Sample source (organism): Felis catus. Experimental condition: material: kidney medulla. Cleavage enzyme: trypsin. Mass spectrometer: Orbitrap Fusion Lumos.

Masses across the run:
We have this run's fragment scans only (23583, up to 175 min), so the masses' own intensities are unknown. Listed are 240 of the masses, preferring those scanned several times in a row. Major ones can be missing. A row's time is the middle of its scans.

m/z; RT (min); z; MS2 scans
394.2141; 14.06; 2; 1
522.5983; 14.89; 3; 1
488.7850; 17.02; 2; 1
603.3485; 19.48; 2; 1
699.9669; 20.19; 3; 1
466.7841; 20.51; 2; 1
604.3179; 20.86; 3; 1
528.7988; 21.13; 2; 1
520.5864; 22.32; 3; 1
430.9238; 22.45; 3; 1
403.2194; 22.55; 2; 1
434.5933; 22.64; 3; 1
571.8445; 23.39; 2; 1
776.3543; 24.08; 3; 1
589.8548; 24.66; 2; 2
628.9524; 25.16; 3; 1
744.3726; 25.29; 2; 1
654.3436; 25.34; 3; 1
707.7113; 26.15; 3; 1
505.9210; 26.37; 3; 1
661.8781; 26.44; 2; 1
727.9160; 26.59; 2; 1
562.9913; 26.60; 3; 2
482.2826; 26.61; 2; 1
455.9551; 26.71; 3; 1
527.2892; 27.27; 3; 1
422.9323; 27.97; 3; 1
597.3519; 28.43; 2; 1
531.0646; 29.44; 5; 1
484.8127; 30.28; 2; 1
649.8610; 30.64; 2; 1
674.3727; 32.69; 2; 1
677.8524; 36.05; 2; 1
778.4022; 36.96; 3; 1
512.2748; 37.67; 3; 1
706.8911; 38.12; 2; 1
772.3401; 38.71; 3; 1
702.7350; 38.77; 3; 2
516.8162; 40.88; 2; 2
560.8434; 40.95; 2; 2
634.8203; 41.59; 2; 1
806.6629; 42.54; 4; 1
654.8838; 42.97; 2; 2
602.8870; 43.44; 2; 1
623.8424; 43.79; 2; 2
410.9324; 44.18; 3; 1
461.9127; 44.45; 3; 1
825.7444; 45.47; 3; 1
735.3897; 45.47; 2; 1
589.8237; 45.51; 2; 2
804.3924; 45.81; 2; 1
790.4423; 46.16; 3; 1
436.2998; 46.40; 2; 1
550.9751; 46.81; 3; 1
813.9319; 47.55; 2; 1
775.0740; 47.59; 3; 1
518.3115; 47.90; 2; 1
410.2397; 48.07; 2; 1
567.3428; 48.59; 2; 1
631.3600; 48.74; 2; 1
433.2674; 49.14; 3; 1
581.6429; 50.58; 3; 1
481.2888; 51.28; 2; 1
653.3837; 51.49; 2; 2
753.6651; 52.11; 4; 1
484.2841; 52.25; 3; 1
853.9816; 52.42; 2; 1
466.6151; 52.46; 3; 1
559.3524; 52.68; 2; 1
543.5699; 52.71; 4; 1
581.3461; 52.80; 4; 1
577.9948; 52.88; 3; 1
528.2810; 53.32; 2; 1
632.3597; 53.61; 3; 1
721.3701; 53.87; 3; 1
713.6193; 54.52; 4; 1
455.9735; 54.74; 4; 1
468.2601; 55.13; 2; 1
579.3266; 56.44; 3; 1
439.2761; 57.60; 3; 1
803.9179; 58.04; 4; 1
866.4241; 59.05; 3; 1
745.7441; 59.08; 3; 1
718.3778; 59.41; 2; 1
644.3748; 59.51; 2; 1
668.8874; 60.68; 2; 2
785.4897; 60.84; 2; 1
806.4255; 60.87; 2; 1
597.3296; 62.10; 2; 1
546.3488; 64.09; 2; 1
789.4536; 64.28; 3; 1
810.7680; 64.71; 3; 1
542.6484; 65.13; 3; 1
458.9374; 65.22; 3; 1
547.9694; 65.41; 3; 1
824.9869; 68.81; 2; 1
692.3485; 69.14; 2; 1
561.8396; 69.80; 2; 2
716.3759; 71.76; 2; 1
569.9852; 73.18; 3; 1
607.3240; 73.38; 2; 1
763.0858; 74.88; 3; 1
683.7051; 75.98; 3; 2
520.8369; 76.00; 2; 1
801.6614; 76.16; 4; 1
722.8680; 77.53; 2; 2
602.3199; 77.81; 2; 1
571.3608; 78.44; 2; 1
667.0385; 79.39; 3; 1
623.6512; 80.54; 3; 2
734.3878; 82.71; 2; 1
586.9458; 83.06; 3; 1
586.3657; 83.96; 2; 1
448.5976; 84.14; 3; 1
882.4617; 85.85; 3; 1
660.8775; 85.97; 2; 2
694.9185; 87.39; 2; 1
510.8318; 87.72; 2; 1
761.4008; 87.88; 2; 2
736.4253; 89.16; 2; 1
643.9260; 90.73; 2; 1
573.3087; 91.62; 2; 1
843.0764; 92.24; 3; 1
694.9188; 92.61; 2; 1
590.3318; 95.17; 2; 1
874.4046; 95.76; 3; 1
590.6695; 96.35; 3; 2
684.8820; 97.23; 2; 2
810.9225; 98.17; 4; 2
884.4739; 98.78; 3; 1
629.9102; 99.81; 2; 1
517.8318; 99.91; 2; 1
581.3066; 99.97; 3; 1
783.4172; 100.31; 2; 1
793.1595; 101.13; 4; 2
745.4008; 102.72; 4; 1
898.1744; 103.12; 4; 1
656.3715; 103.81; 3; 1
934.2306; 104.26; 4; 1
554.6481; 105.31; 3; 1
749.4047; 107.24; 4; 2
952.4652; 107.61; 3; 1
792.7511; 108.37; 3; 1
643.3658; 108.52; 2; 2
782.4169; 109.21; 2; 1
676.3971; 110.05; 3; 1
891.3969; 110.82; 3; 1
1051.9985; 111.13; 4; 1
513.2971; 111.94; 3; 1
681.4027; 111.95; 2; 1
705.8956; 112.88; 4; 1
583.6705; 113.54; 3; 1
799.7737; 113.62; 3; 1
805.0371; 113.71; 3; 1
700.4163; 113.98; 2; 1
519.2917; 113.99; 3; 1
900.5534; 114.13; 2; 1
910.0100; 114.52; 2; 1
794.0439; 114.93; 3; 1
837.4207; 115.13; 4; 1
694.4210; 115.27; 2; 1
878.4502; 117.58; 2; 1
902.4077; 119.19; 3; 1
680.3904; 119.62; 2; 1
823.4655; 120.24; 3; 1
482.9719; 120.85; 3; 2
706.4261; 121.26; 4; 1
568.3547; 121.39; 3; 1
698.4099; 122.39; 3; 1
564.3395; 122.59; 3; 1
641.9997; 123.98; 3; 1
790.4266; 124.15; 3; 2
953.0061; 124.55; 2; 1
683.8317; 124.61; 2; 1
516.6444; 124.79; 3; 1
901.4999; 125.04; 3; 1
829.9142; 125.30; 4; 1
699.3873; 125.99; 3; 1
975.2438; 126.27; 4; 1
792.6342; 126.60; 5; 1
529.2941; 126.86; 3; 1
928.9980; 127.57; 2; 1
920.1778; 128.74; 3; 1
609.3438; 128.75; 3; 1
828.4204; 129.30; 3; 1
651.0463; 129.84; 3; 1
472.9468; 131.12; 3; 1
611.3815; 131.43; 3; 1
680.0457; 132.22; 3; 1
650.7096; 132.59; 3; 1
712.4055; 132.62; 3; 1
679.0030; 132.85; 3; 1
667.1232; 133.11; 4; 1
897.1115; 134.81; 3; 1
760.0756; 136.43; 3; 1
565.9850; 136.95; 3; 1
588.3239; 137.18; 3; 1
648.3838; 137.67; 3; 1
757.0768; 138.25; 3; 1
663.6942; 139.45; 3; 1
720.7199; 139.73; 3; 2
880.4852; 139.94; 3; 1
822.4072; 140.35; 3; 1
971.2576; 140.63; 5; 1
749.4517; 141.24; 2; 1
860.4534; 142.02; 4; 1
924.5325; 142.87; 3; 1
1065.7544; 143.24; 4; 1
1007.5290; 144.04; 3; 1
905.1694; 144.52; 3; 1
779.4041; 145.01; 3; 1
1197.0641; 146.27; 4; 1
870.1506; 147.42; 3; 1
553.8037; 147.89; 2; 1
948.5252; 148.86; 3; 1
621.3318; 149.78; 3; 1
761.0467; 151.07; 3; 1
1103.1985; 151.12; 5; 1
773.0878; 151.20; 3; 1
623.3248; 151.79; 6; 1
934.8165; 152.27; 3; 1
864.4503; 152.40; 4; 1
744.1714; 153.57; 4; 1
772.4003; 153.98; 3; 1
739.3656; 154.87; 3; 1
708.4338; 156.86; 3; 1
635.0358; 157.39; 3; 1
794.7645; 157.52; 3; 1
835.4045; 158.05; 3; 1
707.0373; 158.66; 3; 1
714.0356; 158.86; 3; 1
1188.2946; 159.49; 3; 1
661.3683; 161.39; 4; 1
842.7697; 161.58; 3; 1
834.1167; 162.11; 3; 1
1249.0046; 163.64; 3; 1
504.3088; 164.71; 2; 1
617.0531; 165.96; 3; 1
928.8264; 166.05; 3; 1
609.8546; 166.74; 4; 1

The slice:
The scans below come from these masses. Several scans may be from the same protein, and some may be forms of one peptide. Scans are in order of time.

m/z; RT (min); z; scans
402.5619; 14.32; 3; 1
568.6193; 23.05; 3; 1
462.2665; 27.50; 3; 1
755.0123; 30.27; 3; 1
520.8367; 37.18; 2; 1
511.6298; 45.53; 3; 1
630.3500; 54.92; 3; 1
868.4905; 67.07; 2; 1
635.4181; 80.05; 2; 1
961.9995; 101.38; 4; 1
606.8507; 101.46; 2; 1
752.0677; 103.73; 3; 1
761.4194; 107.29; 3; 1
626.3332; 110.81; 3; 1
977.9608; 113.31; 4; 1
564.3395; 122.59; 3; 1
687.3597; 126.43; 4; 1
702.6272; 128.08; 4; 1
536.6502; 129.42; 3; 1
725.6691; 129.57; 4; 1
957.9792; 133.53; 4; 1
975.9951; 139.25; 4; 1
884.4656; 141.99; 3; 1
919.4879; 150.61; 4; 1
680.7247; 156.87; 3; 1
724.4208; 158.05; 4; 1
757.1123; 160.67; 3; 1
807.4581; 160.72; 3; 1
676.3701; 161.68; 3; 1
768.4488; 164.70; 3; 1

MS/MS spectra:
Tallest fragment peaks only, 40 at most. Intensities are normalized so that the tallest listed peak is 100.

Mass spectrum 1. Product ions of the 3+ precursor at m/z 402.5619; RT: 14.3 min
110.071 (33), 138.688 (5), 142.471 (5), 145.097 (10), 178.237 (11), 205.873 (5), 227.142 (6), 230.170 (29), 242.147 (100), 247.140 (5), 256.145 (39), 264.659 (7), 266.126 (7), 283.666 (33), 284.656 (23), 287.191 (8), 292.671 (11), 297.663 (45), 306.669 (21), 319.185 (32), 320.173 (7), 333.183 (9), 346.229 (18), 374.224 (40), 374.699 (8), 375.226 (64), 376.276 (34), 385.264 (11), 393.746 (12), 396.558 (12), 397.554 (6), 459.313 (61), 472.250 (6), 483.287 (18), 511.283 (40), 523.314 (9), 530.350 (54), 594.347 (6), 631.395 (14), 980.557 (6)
Interpretation: [TMT6plex]-GSHTAM[Oxidation]K[TMT6plex] [99%]
Ions assigned: {"376.28": "y1", "523.31": "y2", "594.35": "y3", "287.19": "b1", "374.22": "b2", "511.28": "b3", "256.15": "b3++", "306.67": "b4++", "459.31": "y2-CH4SO", "530.35": "y3-CH4SO", "631.40": "y4-CH4SO", "247.14": "b3-H2O++", "297.66": "b4-H2O++", "333.18": "b5-H2O++", "346.23": "a2", "483.29": "a3", "396.56": "p-H2O+++", "110.07": "immonium H", "230.17": "tag ion"}

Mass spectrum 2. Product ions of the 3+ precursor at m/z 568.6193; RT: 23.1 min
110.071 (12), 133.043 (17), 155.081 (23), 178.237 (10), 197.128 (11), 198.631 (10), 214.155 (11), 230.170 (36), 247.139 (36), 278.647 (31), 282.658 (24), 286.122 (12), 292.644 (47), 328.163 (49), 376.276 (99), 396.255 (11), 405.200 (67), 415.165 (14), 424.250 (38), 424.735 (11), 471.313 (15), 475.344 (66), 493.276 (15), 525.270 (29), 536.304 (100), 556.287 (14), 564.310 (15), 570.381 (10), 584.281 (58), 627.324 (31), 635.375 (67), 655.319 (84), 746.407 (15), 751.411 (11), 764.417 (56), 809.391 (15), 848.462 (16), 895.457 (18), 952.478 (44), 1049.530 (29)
Interpretation: [TMT6plex]-GHC[Carbamidomethyl]APGMEC[Carbamidomethyl]VK[TMT6plex] [99%]
Ions assigned: {"376.28": "y1", "475.34": "y2", "635.38": "y3", "764.42": "y4", "895.46": "y5", "952.48": "y6", "1049.53": "y7", "525.27": "y7++", "424.25": "b2", "584.28": "b3", "292.64": "b3++", "655.32": "b4", "328.16": "b4++", "809.39": "b6", "405.20": "b6++", "746.41": "y4-H2O", "396.26": "a2", "556.29": "a3", "627.32": "a4", "155.08": "internal PG", "286.12": "internal PGM", "415.17": "internal PGME", "110.07": "immonium H", "133.04": "immonium C(cam)", "230.17": "tag ion"}

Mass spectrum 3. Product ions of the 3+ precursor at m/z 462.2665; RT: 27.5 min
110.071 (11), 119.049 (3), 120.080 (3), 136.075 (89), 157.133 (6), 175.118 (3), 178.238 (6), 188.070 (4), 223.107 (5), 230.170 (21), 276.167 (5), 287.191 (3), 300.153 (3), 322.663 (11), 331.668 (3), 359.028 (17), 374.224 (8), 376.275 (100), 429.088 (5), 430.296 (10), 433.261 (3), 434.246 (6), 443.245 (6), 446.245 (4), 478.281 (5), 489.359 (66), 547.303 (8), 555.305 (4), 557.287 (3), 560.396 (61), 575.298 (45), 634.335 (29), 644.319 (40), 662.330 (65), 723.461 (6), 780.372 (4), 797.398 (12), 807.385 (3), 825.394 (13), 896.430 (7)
Interpretation: [TMT6plex]-GSSNSYAIK[TMT6plex] [99%]
Ions assigned: {"376.28": "y1", "489.36": "y2", "560.40": "y3", "723.46": "y4", "287.19": "b1", "374.22": "b2", "575.30": "b4", "662.33": "b5", "825.39": "b6", "896.43": "b7", "443.25": "b3-H2O", "557.29": "b4-H2O", "644.32": "b5-H2O", "807.39": "b6-H2O", "433.26": "a3", "547.30": "a4", "634.34": "a5", "797.40": "a6", "136.08": "immonium Y", "230.17": "tag ion"}

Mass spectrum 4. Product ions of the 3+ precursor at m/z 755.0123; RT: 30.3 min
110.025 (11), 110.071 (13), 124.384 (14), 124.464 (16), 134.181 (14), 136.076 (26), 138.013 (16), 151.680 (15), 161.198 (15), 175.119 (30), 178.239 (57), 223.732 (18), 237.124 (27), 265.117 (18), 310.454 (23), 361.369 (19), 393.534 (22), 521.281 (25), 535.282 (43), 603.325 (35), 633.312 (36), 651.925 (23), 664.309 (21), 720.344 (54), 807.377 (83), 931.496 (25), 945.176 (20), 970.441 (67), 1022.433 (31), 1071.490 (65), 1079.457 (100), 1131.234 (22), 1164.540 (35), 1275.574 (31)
Interpretation: SRYPVC[Carbamidomethyl]GSDGITYSSGC[Carbamidomethyl]QLR [90%]
Ions assigned: {"175.12": "y1", "633.31": "y5", "720.34": "y6", "807.38": "y7", "970.44": "y8", "1071.49": "y9", "603.33": "b5", "1022.43": "b9", "1079.46": "b10", "1275.57": "b12-H2O", "237.12": "internal TY-CO", "265.12": "internal TY", "136.08": "immonium Y"}

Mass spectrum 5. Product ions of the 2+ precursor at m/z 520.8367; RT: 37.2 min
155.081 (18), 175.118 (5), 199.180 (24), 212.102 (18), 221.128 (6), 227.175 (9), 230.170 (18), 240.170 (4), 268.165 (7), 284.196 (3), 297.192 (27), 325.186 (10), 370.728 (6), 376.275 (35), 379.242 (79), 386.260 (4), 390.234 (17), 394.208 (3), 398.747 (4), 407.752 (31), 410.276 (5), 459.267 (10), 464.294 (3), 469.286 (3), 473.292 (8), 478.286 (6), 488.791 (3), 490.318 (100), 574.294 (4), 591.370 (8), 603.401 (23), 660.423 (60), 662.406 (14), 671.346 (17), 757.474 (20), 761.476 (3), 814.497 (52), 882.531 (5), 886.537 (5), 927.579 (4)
Interpretation: ILGPGLNK[TMT6plex] [99%]
Ions assigned: {"376.28": "y1", "490.32": "y2", "603.40": "y3", "660.42": "y4", "757.47": "y5", "379.24": "y5++", "814.50": "y6", "407.75": "y6++", "927.58": "y7", "464.29": "y7++", "227.18": "b2", "284.20": "b3", "473.29": "y2-NH3", "370.73": "y5-NH3++", "199.18": "a2", "155.08": "internal GP", "212.10": "internal GPG", "268.17": "internal LGP", "325.19": "internal LGPG", "230.17": "tag ion"}

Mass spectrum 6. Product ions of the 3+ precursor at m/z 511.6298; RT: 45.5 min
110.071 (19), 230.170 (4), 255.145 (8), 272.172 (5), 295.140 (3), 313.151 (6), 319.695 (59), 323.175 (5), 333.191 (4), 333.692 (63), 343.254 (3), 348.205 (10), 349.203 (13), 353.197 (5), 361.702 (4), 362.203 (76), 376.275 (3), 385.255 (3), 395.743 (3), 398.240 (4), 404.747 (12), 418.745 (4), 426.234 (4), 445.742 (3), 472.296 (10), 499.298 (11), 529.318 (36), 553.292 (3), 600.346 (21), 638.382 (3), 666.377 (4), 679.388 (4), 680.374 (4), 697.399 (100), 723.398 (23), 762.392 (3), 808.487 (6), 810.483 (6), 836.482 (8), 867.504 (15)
Interpretation: [TMT6plex]-LEGHGLPTNLPR [99%]
Ions assigned: {"272.17": "y2", "385.26": "y3", "499.30": "y4", "600.35": "y5", "697.40": "y6", "349.20": "y6++", "810.48": "y7", "867.50": "y8", "343.25": "b1", "472.30": "b2", "529.32": "b3", "666.38": "b4", "333.69": "b4++", "723.40": "b5", "362.20": "b5++", "836.48": "b6", "418.75": "b6++", "255.15": "y2-NH3", "679.39": "y6-H2O", "680.37": "y6-NH3", "353.20": "b5-H2O++", "638.38": "a4", "808.49": "a6", "295.14": "internal PTN-H2O", "313.15": "internal PTN", "426.23": "internal LPTN", "110.07": "immonium H", "230.17": "tag ion"}

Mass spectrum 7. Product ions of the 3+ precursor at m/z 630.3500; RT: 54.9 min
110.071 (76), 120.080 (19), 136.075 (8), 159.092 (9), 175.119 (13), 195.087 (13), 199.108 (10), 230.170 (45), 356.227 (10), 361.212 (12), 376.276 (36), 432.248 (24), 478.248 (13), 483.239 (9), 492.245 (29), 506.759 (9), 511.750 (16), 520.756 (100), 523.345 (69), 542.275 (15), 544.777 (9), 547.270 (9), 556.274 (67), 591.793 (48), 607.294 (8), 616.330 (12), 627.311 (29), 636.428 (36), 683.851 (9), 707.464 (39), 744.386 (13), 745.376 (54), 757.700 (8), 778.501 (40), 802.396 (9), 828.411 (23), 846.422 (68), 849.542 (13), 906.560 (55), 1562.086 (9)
Interpretation: [TMT6plex]-MAPSETHGAAAIFK[TMT6plex] [99%]
Ions assigned: {"376.28": "y1", "523.35": "y2", "636.43": "y3", "707.46": "y4", "778.50": "y5", "849.54": "y6", "906.56": "y7", "361.21": "b1", "432.25": "b2", "616.33": "b4", "745.38": "b5", "846.42": "b6", "492.25": "b7++", "520.76": "b8++", "556.27": "b9++", "591.79": "b10++", "627.31": "b11++", "683.85": "b12++", "828.41": "b6-H2O", "483.24": "b7-H2O++", "511.75": "b8-H2O++", "547.27": "b9-H2O++", "195.09": "internal HG", "110.07": "immonium H", "120.08": "immonium F", "230.17": "tag ion"}

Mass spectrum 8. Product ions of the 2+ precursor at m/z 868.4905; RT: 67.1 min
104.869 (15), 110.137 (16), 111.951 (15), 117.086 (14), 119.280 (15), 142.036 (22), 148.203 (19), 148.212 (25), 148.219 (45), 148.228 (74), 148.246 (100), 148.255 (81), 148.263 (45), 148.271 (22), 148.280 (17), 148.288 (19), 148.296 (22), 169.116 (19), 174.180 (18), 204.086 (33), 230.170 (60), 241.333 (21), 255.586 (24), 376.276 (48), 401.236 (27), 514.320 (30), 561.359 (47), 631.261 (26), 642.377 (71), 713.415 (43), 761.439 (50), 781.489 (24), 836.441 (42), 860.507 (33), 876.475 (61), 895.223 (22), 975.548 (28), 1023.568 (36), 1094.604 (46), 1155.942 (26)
Interpretation: [TMT6plex]-GNLQAYVAEGGAK[TMT6plex] [99%]
Ions assigned: {"376.28": "y1", "561.36": "y4", "761.44": "y6", "860.51": "y7", "1023.57": "y8", "1094.60": "y9", "401.24": "b2", "514.32": "b3", "642.38": "b4", "713.42": "b5", "876.48": "b6", "975.55": "b7", "230.17": "tag ion"}

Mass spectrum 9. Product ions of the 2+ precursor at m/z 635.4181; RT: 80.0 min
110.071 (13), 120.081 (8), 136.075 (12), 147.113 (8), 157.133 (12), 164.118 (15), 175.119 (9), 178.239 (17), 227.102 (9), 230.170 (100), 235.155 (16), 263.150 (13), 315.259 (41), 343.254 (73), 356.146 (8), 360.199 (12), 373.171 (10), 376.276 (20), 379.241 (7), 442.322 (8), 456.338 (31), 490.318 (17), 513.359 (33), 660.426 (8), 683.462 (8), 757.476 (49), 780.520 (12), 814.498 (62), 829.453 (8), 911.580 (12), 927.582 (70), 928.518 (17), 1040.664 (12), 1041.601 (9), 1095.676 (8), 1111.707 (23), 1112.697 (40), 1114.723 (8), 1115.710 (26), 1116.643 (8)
Against scan 5, this peptide measures about 229.16 Da heavier. Recurring here: scan 5's y1, y2, y4, y5, y5++, y6 and y7. Shifted by that mass: that scan's b2 to 456.34, b3 to 513.36.
Interpretation: [TMT6plex]-ILGPGLNK[TMT6plex] [99%]
Ions assigned: {"376.28": "y1", "490.32": "y2", "660.43": "y4", "757.48": "y5", "379.24": "y5++", "814.50": "y6", "927.58": "y7", "343.25": "b1", "456.34": "b2", "513.36": "b3", "780.52": "b6", "315.26": "a1", "230.17": "tag ion"}

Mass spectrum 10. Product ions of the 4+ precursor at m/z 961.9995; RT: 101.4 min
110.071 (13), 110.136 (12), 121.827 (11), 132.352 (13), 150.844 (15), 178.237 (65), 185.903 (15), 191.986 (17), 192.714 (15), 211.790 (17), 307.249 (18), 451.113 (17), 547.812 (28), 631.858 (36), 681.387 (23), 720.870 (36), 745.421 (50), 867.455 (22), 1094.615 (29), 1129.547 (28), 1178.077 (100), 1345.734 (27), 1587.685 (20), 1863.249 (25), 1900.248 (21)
Interpretation: [TMT6plex]-ERGPSQPLPAVQPSGPINMEETRPEGSYFSK[TMT6plex] picked at isotope +1 [60%]
Ions assigned: {"1129.55": "y18++", "1178.08": "y19++", "1094.62": "b8", "547.81": "b8++", "631.86": "b10++", "681.39": "b11++", "745.42": "b12++", "867.46": "b6-NH3"}

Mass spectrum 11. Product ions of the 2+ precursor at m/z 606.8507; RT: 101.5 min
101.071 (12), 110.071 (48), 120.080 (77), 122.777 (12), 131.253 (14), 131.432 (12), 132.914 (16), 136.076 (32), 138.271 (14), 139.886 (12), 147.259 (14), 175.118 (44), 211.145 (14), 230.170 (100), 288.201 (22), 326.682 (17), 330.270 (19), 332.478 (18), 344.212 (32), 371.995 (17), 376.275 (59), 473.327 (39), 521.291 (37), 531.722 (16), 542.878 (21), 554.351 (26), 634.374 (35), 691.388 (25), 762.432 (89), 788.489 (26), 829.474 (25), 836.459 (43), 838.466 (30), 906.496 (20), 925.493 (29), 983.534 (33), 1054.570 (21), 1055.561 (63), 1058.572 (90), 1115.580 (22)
Interpretation: [TMT6plex]-FSGLQYLR [98%]
Ions assigned: {"175.12": "y1", "288.20": "y2", "836.46": "y7", "521.29": "b3", "634.37": "b4", "762.43": "b5", "925.49": "b6", "101.07": "immonium Q", "120.08": "immonium F", "136.08": "immonium Y", "230.17": "tag ion"}

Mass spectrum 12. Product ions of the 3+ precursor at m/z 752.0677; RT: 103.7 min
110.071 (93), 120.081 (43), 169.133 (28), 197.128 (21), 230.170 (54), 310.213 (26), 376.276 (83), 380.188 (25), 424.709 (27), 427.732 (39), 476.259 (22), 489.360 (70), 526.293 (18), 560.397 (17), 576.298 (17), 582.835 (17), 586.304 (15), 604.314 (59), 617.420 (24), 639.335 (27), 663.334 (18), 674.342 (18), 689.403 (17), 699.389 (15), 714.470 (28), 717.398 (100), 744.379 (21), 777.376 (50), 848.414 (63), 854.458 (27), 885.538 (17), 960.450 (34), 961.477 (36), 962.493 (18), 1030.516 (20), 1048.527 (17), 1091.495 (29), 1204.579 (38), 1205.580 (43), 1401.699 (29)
Interpretation: [TMT6plex]-GTMGSNALSFSSGGGPGAIK[TMT6plex] [99%]
Ions assigned: {"376.28": "y1", "489.36": "y2", "560.40": "y3", "617.42": "y4", "714.47": "y5", "885.54": "y8", "576.30": "b4", "663.33": "b5", "777.38": "b6", "848.41": "b7", "1048.53": "b9", "1030.52": "b9-H2O", "120.08": "immonium F", "230.17": "tag ion"}

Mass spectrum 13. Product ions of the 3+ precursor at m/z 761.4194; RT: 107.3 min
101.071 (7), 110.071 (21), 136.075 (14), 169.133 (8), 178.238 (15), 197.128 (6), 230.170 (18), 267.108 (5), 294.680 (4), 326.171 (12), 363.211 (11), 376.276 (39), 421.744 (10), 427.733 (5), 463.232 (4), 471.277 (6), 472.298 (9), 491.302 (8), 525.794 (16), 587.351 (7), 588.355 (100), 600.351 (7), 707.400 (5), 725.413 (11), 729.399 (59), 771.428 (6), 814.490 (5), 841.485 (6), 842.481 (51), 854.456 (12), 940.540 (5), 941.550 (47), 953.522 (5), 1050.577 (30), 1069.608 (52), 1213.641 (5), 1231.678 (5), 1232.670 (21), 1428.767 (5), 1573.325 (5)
Interpretation: [TMT6plex]-ELQELVQYPVEHPDK[TMT6plex] [99%]
Ions assigned: {"376.28": "y1", "491.30": "y2", "588.36": "y3", "294.68": "y3++", "725.41": "y4", "363.21": "y4++", "854.46": "y5", "427.73": "y5++", "953.52": "y6", "1050.58": "y7", "525.79": "y7++", "1213.64": "y8", "472.30": "b2", "600.35": "b3", "729.40": "b4", "842.48": "b5", "941.55": "b6", "1069.61": "b7", "1232.67": "b8", "707.40": "y4-H2O", "814.49": "a5", "169.13": "internal PV-CO", "197.13": "internal PV", "267.11": "internal EH", "326.17": "internal PVE", "463.23": "internal PVEH", "101.07": "immonium Q", "110.07": "immonium H", "136.08": "immonium Y", "230.17": "tag ion"}

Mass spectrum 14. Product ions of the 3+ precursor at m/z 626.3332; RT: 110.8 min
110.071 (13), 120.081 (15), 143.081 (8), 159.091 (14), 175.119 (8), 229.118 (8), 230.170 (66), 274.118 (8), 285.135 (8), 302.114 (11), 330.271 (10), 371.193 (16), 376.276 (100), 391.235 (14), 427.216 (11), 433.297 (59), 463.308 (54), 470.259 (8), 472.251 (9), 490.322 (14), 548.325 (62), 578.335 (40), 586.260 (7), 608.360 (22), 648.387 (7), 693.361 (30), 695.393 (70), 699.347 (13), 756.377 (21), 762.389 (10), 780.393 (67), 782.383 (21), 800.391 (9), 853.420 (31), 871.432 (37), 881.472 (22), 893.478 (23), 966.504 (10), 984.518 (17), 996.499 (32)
Interpretation: FHTEALTALLSDDSK[TMT6plex] [99%]
Ions assigned: {"376.28": "y1", "463.31": "y2", "578.34": "y3", "693.36": "y4", "780.39": "y5", "893.48": "y6", "285.14": "b2", "586.26": "b5", "699.35": "b6", "800.39": "b7", "871.43": "b8", "984.52": "b9", "762.39": "y5-H2O", "782.38": "b7-H2O", "853.42": "b8-H2O", "427.22": "b8-H2O++", "966.50": "b9-H2O", "110.07": "immonium H", "120.08": "immonium F", "230.17": "tag ion"}

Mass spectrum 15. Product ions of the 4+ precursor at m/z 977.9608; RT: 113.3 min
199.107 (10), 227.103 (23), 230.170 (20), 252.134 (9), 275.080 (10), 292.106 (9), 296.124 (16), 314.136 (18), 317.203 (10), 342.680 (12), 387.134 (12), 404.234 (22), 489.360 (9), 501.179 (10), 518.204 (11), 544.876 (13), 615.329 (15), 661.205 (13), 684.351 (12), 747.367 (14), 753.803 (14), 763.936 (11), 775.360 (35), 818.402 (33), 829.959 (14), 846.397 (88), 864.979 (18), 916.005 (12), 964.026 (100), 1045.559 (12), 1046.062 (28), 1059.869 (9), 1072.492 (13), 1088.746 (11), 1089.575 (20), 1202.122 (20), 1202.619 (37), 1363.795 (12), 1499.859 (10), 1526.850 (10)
Interpretation: [TMT6plex]-SSPNC[Carbamidomethyl]APEC[Carbamidomethyl]NC[Carbamidomethyl]PESYPTAMYC[Carbamidomethyl]DELK[TMT6plex]LK[TMT6plex] [99%]
Ions assigned: {"489.36": "y2", "1088.75": "y5", "544.88": "y5++", "1363.80": "y7", "763.94": "y8++", "864.98": "y10++", "964.03": "y12++", "1045.56": "y13++", "1202.12": "y16++", "317.20": "b1", "404.23": "b2", "615.33": "b4", "775.36": "b5", "846.40": "b6", "1072.49": "b8", "747.37": "a5", "818.40": "a6", "199.11": "internal PT", "227.10": "internal PE", "275.08": "internal NC[Carbamidomethyl]", "296.12": "internal PES-H2O", "314.14": "internal PES", "387.13": "internal PEC[Carbamidomethyl]", "501.18": "internal PEC[Carbamidomethyl]N", "661.21": "internal PEC[Carbamidomethyl]NC[Carbamidomethyl]", "230.17": "tag ion", "1046.06": "y13++ iso1", "1202.62": "y16++ iso1"}

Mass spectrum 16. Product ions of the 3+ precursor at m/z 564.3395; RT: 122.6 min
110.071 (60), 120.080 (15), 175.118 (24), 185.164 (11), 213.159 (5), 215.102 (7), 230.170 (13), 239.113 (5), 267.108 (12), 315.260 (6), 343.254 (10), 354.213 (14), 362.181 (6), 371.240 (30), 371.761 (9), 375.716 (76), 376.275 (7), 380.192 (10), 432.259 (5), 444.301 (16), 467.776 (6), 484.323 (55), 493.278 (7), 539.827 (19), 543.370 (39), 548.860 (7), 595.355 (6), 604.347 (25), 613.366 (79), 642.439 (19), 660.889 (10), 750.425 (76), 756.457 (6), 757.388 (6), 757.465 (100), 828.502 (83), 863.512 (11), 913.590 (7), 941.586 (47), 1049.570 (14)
Interpretation: [TMT6plex]-ITVVDALHEIPVR [99%]
Ions assigned: {"175.12": "y1", "371.24": "y3", "484.32": "y4", "613.37": "y5", "750.43": "y6", "375.72": "y6++", "863.51": "y7", "432.26": "y7++", "467.78": "y8++", "1049.57": "y9", "343.25": "b1", "444.30": "b2", "543.37": "b3", "642.44": "b4", "757.47": "b5", "828.50": "b6", "941.59": "b7", "539.83": "b8++", "604.35": "b9++", "660.89": "b10++", "354.21": "y3-NH3", "595.36": "y5-H2O", "315.26": "a1", "913.59": "a7", "215.10": "internal VD", "239.11": "internal HE-CO", "267.11": "internal HE", "362.18": "internal LHE-H2O", "380.19": "internal LHE", "493.28": "internal LHEI", "110.07": "immonium H", "230.17": "tag ion"}

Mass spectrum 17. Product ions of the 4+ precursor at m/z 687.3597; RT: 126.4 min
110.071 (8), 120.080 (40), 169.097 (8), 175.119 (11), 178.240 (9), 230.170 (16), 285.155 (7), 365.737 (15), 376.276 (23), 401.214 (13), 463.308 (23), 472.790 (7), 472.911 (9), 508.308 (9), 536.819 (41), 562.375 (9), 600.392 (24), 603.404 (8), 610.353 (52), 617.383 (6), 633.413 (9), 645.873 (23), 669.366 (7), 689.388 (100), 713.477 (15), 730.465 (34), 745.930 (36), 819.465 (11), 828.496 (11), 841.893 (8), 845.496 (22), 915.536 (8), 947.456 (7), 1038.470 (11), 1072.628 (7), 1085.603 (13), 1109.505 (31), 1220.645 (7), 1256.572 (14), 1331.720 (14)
Interpretation: VANILHDDC[Carbamidomethyl]AFLSAFGAVSK[TMT6plex]PER [99%]
Ions assigned: {"175.12": "y1", "401.21": "y3", "472.79": "y6++", "508.31": "y7++", "1072.63": "y8", "536.82": "y8++", "610.35": "y9++", "645.87": "y10++", "689.39": "y11++", "745.93": "y12++", "819.47": "y13++", "285.16": "b3", "1038.47": "b9", "1109.51": "b10", "1256.57": "b11", "110.07": "immonium H", "120.08": "immonium F", "230.17": "tag ion"}

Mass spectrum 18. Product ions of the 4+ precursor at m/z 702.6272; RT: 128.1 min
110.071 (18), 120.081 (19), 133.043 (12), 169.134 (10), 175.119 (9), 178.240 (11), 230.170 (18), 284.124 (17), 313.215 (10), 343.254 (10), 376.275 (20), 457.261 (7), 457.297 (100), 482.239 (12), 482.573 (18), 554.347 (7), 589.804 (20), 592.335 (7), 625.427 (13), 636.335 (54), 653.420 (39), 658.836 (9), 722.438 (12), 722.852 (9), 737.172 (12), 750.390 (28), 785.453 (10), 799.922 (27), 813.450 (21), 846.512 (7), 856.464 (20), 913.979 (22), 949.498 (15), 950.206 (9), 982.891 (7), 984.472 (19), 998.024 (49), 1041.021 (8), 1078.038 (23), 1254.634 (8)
Interpretation: [TMT6plex]-INPVC[Carbamidomethyl]PADLVIDHSIQVDFNRR [99%]
Ions assigned: {"175.12": "y1", "592.34": "y4", "636.34": "y10++", "750.39": "y12++", "799.92": "y13++", "856.46": "y14++", "913.98": "y15++", "949.50": "y16++", "998.02": "y17++", "1078.04": "y18++", "343.25": "b1", "457.30": "b2", "554.35": "b3", "653.42": "b4", "813.45": "b5", "1254.63": "y10-NH3", "625.43": "a4", "785.45": "a5", "284.12": "internal PAD", "110.07": "immonium H", "120.08": "immonium F", "133.04": "immonium C(cam)", "230.17": "tag ion"}

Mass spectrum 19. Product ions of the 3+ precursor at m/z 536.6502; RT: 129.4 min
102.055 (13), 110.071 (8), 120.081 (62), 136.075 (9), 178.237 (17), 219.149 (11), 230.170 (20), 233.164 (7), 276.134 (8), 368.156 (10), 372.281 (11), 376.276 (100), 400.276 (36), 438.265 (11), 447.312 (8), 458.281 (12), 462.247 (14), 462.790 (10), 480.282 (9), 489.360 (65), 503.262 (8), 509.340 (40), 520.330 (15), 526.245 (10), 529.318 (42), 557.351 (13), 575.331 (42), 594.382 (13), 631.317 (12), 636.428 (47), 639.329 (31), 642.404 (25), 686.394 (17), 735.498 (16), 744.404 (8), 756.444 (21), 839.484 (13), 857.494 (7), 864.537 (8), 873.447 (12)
Interpretation: VFQQQLEVFLK[TMT6plex] [99%]
Ions assigned: {"376.28": "y1", "489.36": "y2", "636.43": "y3", "735.50": "y4", "864.54": "y5", "503.26": "b4", "631.32": "b5", "744.40": "b6", "873.45": "b7", "219.15": "a2", "276.13": "internal FQ", "102.06": "immonium E", "120.08": "immonium F", "230.17": "tag ion"}

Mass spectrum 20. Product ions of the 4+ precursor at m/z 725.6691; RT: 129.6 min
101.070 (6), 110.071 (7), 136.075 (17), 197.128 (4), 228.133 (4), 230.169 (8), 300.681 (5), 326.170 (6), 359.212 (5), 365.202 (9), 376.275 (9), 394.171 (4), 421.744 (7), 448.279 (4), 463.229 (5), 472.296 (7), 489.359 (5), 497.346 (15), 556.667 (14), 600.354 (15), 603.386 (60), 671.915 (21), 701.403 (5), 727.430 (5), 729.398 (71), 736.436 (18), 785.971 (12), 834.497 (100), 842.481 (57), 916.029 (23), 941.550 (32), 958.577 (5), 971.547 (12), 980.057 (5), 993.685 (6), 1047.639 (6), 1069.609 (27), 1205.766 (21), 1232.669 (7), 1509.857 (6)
Compared with scan 13, this peptide measures about 617.41 Da heavier. The peaks in common include scan 13's b2, b3, b4, b5, b6, b7, b8 and y1. Moved by the same mass, divided by the ion's charge: scan 13's y3 to 1205.77 (y6 here), y3++ to 603.39 (y6++ here), y4++ to 671.92 (y7++ here), y5++ to 736.44 (y8++ here), y7++ to 834.50 (y10++ here).
Interpretation: [TMT6plex]-ELQELVQYPVEHPDK[TMT6plex]FLK[TMT6plex] [99%]
Ions assigned: {"376.28": "y1", "489.36": "y2", "993.69": "y4", "497.35": "y4++", "1205.77": "y6", "603.39": "y6++", "671.92": "y7++", "448.28": "y7+++", "736.44": "y8++", "785.97": "y9++", "834.50": "y10++", "556.67": "y10+++", "916.03": "y11++", "980.06": "y12++", "359.21": "b1", "472.30": "b2", "600.35": "b3", "729.40": "b4", "842.48": "b5", "941.55": "b6", "1069.61": "b7", "1232.67": "b8", "727.43": "y8-H2O++", "971.55": "y12-NH3++", "701.40": "a4", "197.13": "internal PV", "228.13": "internal VQ", "326.17": "internal PVE", "463.23": "internal PVEH", "101.07": "immonium Q", "110.07": "immonium H", "136.08": "immonium Y", "230.17": "tag ion"}

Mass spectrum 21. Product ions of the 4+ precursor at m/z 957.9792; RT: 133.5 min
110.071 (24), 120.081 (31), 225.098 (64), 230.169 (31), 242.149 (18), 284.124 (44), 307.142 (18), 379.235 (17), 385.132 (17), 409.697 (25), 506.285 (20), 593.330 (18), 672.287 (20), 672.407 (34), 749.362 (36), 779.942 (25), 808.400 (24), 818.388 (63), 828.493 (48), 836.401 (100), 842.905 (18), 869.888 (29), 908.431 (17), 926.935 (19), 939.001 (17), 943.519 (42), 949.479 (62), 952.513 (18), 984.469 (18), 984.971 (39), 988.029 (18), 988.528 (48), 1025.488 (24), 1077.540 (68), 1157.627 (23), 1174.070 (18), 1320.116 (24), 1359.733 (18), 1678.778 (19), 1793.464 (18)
Interpretation: [TMT6plex]-FEENSIQLFGSGIQPHHC[Carbamidomethyl]DLTN[Deamidated]MDGVVTVTPR [60%] / [TMT6plex]-FEENSIQLFGSGIQPHHC[Carbamidomethyl]DLTNMDGVVTVTPR picked at isotope +1 [25%]
Ions assigned (top candidate): {"672.41": "y6", "828.49": "y8", "943.52": "y9", "1678.78": "y15", "908.43": "y16++", "1025.49": "y18++", "1320.12": "y24++", "506.29": "b2", "749.36": "b4", "836.40": "b5", "949.48": "b6", "1077.54": "b7", "818.39": "b5-H2O", "808.40": "a5", "242.15": "internal IQ", "110.07": "immonium H", "120.08": "immonium F", "230.17": "tag ion"}

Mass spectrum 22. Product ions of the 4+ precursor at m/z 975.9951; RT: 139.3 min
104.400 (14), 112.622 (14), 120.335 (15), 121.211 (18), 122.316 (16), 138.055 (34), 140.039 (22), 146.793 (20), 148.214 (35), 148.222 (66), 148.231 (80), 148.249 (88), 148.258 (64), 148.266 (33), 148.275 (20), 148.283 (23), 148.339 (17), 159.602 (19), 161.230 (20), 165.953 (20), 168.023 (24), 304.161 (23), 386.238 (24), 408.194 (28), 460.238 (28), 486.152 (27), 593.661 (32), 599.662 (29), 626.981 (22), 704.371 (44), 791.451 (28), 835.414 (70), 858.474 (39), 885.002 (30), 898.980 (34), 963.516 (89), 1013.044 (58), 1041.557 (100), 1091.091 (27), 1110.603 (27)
Interpretation: [TMT6plex]-LMPLLRQEELENTEVGVQGGAFEGTHMGPFVER picked at isotope +1 [85%]
Ions assigned: {"304.16": "y2", "704.37": "y6", "835.41": "y7", "791.45": "b11++", "898.98": "b13++", "963.52": "b14++", "1013.04": "b15++", "1041.56": "b16++", "1091.09": "b17++"}

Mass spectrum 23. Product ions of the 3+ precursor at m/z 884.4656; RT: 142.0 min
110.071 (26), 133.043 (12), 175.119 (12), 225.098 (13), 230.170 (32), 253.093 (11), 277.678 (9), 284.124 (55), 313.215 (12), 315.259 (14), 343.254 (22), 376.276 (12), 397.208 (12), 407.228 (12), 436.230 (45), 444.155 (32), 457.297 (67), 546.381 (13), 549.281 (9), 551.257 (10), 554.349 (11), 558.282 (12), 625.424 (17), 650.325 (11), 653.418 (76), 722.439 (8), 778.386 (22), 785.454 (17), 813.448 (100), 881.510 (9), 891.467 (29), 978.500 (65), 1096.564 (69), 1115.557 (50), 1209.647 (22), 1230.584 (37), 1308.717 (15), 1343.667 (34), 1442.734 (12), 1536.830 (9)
Compared with scan 18, this peptide measures about 156.10 Da lighter. Shared peaks include that scan's b1, b2, b3, b4, b5 and y1. Moved by the same mass, divided by the ion's charge: scan 18's y4 to 436.23 (y3 here), y10++ to 558.28 (y9++ here).
Interpretation: [TMT6plex]-INPVC[Carbamidomethyl]PADLVIDHSIQVDFNR [99%]
Ions assigned: {"175.12": "y1", "436.23": "y3", "551.26": "y4", "650.33": "y5", "778.39": "y6", "891.47": "y7", "978.50": "y8", "1115.56": "y9", "558.28": "y9++", "1230.58": "y10", "1343.67": "y11", "1442.73": "y12", "343.25": "b1", "457.30": "b2", "554.35": "b3", "653.42": "b4", "813.45": "b5", "1096.56": "b8", "1209.65": "b9", "1308.72": "b10", "1536.83": "b12", "549.28": "y9-H2O++", "315.26": "a1", "625.42": "a4", "785.45": "a5", "225.10": "internal HS", "253.09": "internal DH", "284.12": "internal PAD", "397.21": "internal PADL", "444.16": "internal C[Carbamidomethyl]PAD", "110.07": "immonium H", "133.04": "immonium C(cam)", "230.17": "tag ion"}

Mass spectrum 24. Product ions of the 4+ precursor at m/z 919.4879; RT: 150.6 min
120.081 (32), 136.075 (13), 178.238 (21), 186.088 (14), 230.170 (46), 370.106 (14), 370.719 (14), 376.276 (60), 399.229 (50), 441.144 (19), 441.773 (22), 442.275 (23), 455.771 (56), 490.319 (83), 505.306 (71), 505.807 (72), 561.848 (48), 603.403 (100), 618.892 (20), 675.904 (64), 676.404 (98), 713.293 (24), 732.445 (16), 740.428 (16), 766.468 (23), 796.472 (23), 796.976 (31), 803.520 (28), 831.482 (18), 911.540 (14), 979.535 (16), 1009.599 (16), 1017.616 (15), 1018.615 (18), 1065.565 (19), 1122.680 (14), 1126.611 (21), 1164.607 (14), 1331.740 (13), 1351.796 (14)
Interpretation: [TMT6plex]-IYPHGLVLLDLQSYDGDSQGQEVDSLLNK[TMT6plex] [99%]
Ions assigned: {"376.28": "y1", "490.32": "y2", "603.40": "y3", "803.52": "y5", "1017.62": "y7", "1331.74": "y10", "740.43": "b4", "370.72": "b4++", "399.23": "b5++", "455.77": "b6++", "1009.60": "b7", "505.31": "b7++", "1122.68": "b8", "561.85": "b8++", "675.90": "b10++", "732.45": "b11++", "796.47": "b12++", "831.48": "b13-NH3++", "186.09": "internal QG", "136.08": "immonium Y", "230.17": "tag ion", "505.81": "b7++ iso1", "676.40": "b10++ iso1", "796.98": "b12++ iso1", "1018.62": "y7 iso1"}

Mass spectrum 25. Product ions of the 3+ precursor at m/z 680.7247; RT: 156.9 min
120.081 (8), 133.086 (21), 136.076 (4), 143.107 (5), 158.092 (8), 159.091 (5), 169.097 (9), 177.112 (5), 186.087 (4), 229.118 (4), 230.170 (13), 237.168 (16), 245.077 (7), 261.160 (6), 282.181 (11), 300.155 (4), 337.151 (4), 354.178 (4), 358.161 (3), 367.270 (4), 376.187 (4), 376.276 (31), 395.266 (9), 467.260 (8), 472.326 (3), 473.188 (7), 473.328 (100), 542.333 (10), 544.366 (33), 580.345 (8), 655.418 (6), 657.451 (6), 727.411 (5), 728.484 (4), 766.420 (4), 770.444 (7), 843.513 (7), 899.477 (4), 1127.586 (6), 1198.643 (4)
Interpretation: NAPAIIFIDELDAIAPK[TMT6plex] [99%]
Ions assigned: {"376.28": "y1", "473.33": "y2", "237.17": "y2++", "544.37": "y3", "657.45": "y4", "728.48": "y5", "843.51": "y6", "186.09": "b2", "354.18": "b4", "467.26": "b5", "580.35": "b6", "727.41": "b7", "337.15": "b4-NH3", "158.09": "a2", "169.10": "internal AP", "229.12": "internal ID", "245.08": "internal DE", "261.16": "internal IF", "282.18": "internal PAI", "300.16": "internal LDA", "358.16": "internal IDE", "376.19": "internal FID", "395.27": "internal PAII", "473.19": "internal DELD", "542.33": "internal PAIIF", "655.42": "internal PAIIFI", "120.08": "immonium F", "230.17": "tag ion"}

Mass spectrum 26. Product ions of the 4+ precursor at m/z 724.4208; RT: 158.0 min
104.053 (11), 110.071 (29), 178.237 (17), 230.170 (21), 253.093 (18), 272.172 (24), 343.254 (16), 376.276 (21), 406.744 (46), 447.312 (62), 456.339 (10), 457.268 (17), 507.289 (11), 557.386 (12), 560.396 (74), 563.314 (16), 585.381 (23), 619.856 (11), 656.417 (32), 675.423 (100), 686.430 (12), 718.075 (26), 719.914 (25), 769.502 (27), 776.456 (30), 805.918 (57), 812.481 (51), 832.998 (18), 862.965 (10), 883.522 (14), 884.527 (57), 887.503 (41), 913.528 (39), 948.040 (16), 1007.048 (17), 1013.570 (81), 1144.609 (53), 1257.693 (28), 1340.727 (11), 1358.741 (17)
Interpretation: [TMT6plex]-LLEALDEMLTHDIAK[TMT6plex]LMPLLR picked at isotope +1 [99%]
Ions assigned: {"343.25": "b1", "456.34": "b2", "585.38": "b3", "656.42": "b4", "769.50": "b5", "884.53": "b6", "1013.57": "b7", "1144.61": "b8", "1257.69": "b9", "1358.74": "b10", "805.92": "b12++", "718.08": "b15+++", "1340.73": "b10-H2O", "557.39": "a3", "719.91": "p-NH3++++", "253.09": "internal HD", "104.05": "immonium M", "110.07": "immonium H", "230.17": "tag ion"}

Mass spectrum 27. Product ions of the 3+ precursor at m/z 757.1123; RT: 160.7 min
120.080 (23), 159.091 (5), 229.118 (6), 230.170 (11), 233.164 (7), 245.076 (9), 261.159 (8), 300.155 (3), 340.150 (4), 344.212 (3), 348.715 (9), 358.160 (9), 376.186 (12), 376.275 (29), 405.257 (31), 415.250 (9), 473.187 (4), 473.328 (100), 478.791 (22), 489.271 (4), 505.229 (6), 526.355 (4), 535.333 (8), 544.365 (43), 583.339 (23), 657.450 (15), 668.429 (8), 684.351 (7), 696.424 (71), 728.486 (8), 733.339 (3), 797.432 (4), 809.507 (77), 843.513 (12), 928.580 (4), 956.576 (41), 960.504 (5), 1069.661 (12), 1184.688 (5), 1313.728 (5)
Relative to scan 25, the neutral mass is about 229.16 Da heavier. The peaks in common include that scan's y1, y2, y3, y4, y5 and y6. Moved by the same mass: scan 25's b2 to 415.25, b4 to 583.34, b5 to 696.42, b6 to 809.51, b7 to 956.58.
Interpretation: [TMT6plex]-NAPAIIFIDELDAIAPK[TMT6plex] [99%]
Ions assigned: {"376.28": "y1", "473.33": "y2", "544.37": "y3", "657.45": "y4", "728.49": "y5", "843.51": "y6", "344.21": "b1", "415.25": "b2", "583.34": "b4", "696.42": "b5", "809.51": "b6", "956.58": "b7", "1069.66": "b8", "1184.69": "b9", "1313.73": "b10", "526.36": "y3-H2O", "668.43": "a5", "928.58": "a7", "229.12": "internal ID", "233.16": "internal IF-CO", "245.08": "internal DE", "261.16": "internal IF", "300.16": "internal LDA", "340.15": "internal IDE-H2O", "358.16": "internal IDE", "376.19": "internal FID", "473.19": "internal DELD", "489.27": "internal IFID", "505.23": "internal FIDE", "120.08": "immonium F", "230.17": "tag ion"}

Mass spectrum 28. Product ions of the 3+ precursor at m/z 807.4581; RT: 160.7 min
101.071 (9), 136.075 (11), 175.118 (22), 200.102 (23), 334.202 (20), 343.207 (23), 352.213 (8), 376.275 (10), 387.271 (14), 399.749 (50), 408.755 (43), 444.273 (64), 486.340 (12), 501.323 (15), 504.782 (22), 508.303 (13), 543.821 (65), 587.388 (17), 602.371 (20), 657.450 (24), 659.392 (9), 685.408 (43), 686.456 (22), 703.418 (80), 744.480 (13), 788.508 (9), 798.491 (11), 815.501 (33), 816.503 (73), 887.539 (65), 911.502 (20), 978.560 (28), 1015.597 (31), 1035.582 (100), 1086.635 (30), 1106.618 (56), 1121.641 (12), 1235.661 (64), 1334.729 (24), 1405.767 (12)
Interpretation: [TMT6plex]-TGLTTLAQAVEAGYEVTVLVR [99%]
Ions assigned: {"175.12": "y1", "387.27": "y3", "486.34": "y4", "587.39": "y5", "686.46": "y6", "815.50": "y7", "978.56": "y8", "1035.58": "y9", "1106.62": "y10", "1235.66": "y11", "1334.73": "y12", "1405.77": "y13", "501.32": "b3", "602.37": "b4", "703.42": "b5", "816.50": "b6", "887.54": "b7", "1015.60": "b8", "1086.64": "b9", "685.41": "b5-H2O", "798.49": "b6-H2O", "788.51": "a6", "200.10": "internal AQ", "101.07": "immonium Q", "136.08": "immonium Y"}

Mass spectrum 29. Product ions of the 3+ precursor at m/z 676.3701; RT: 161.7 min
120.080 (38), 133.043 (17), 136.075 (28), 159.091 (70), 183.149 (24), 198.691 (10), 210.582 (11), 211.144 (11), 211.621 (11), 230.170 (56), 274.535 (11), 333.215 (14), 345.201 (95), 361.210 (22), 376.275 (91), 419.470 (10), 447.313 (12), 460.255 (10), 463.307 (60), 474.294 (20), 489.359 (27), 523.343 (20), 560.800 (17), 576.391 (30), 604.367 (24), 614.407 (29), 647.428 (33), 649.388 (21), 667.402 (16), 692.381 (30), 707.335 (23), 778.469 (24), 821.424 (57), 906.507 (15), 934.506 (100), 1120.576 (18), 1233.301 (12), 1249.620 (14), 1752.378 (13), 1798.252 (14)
Interpretation: [TMT6plex]-AYIDELWEMALSK[TMT6plex] [99%]
Ions assigned: {"376.28": "y1", "463.31": "y2", "576.39": "y3", "647.43": "y4", "778.47": "y5", "692.38": "b4", "821.42": "b5", "934.51": "b6", "1120.58": "b7", "1249.62": "b8", "906.51": "a6", "136.08": "immonium Y", "159.09": "immonium W", "230.17": "tag ion"}

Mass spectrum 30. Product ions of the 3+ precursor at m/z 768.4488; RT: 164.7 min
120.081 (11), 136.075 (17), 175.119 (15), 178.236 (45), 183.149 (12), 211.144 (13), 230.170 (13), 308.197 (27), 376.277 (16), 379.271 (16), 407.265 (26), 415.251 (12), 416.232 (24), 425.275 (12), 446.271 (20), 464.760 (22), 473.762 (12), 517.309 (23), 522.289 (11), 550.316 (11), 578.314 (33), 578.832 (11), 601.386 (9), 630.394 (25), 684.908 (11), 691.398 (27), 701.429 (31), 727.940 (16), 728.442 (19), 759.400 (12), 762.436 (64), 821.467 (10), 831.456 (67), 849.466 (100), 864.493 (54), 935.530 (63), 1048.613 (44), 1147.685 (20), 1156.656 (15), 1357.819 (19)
Interpretation: [TMT6plex]-ANYLASPPLVIAYAIAGTIR [99%]
Ions assigned: {"175.12": "y1", "446.27": "y4", "517.31": "y5", "630.39": "y6", "701.43": "y7", "864.49": "y8", "935.53": "y9", "1048.61": "y10", "1147.69": "y11", "1357.82": "y13", "727.94": "y14++", "415.25": "b2", "578.31": "b3", "691.40": "b4", "762.44": "b5", "849.47": "b6", "1156.66": "b9", "831.46": "b6-H2O", "550.32": "a3", "821.47": "a6", "183.15": "internal PL-CO", "211.14": "internal PL", "308.20": "internal PPL", "407.27": "internal PPLV", "136.08": "immonium Y", "230.17": "tag ion", "728.44": "y14++ iso1"}

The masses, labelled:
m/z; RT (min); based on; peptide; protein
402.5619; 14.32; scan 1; [TMT6plex]-GSHTAM[Oxidation]K[TMT6plex]; ETFDH
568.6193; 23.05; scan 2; [TMT6plex]-GHC[Carbamidomethyl]APGMEC[Carbamidomethyl]VK[TMT6plex]; IGFBP7
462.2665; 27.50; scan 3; [TMT6plex]-GSSNSYAIK[TMT6plex]; RPS5
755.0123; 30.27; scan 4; SRYPVC[Carbamidomethyl]GSDGITYSSGC[Carbamidomethyl]QLR; IGFBP7
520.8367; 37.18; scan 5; ILGPGLNK[TMT6plex]; RPL10A
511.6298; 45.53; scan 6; [TMT6plex]-LEGHGLPTNLPR; EHD2
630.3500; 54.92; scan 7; [TMT6plex]-MAPSETHGAAAIFK[TMT6plex]; MYOF
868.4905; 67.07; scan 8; [TMT6plex]-GNLQAYVAEGGAK[TMT6plex]; ALDH16A1
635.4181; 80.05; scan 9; [TMT6plex]-ILGPGLNK[TMT6plex]; RPL10A
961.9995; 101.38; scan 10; [TMT6plex]-ERGPSQPLPAVQPSGPINMEETRPEGSYFSK[TMT6plex] picked at isotope +1 (uncertain); PALM2AKAP2, if the peptide is right
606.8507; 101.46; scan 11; [TMT6plex]-FSGLQYLR; LUM
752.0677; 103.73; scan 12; [TMT6plex]-GTMGSNALSFSSGGGPGAIK[TMT6plex]; KRT7 (or a close relative)
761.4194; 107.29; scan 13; [TMT6plex]-ELQELVQYPVEHPDK[TMT6plex]; VCP
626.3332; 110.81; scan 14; FHTEALTALLSDDSK[TMT6plex]; ETF1
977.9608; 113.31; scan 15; [TMT6plex]-SSPNC[Carbamidomethyl]APEC[Carbamidomethyl]NC[Carbamidomethyl]PESYPTAMYC[Carbamidomethyl]DELK[TMT6plex]LK[TMT6plex]; LUM
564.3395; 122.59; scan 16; [TMT6plex]-ITVVDALHEIPVR; IGFBP7
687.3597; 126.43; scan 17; VANILHDDC[Carbamidomethyl]AFLSAFGAVSK[TMT6plex]PER; ERP44
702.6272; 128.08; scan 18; [TMT6plex]-INPVC[Carbamidomethyl]PADLVIDHSIQVDFNRR; ACO1
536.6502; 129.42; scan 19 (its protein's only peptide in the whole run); VFQQQLEVFLK[TMT6plex]; BHMT (rests on one peptide)
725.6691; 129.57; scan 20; [TMT6plex]-ELQELVQYPVEHPDK[TMT6plex]FLK[TMT6plex]; VCP
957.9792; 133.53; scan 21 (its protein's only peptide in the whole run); [TMT6plex]-FEENSIQLFGSGIQPHHC[Carbamidomethyl]DLTN[Deamidated]MDGVVTVTPR (uncertain); AFDN (rests on one peptide)
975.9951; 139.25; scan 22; [TMT6plex]-LMPLLRQEELENTEVGVQGGAFEGTHMGPFVER picked at isotope +1; EHD2
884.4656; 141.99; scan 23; [TMT6plex]-INPVC[Carbamidomethyl]PADLVIDHSIQVDFNR; ACO1
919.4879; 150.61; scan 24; [TMT6plex]-IYPHGLVLLDLQSYDGDSQGQEVDSLLNK[TMT6plex]; SMS
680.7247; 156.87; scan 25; NAPAIIFIDELDAIAPK[TMT6plex]; VCP
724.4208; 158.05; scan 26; [TMT6plex]-LLEALDEMLTHDIAK[TMT6plex]LMPLLR picked at isotope +1; EHD2
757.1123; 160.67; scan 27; [TMT6plex]-NAPAIIFIDELDAIAPK[TMT6plex]; VCP
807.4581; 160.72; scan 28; [TMT6plex]-TGLTTLAQAVEAGYEVTVLVR; BLVRB
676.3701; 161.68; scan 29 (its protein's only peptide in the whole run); [TMT6plex]-AYIDELWEMALSK[TMT6plex]; EXOC6B (rests on one peptide)
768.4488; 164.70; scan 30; [TMT6plex]-ANYLASPPLVIAYAIAGTIR; ACO1

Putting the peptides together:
- Scans 2, 4 and 16: 3 peptides of Insulin like growth factor binding protein 7 (IGFBP7, A0ABI7VZ35). These scans cover residues 79-89, 115-134 and 263-275 of its 282 residues.
- Scans 6, 22 and 26: 3 peptides of EH domain containing 2 (EHD2, A0ABI8ACV1). These scans cover residues 378-425 and 517-528 of its 543 residues.
- Scans 11 and 15: 2 peptides of Lumican (LUM, A0ABI7X631). These scans cover residues 34-60 and 229-236 of its 401 residues.
- Scans 13, 20, 25 and 27: 3 peptides of Transitional endoplasmic reticulum ATPase (VCP, A0ABI7XLY1). These scans cover residues 296-312 and 488-505 of its 726 residues.
- Scans 18, 23 and 30: 3 peptides of Iron-responsive element-binding protein 1 (ACO1, A0ABI7X6T6). These scans cover residues 114-135 and 581-600 of its 922 residues.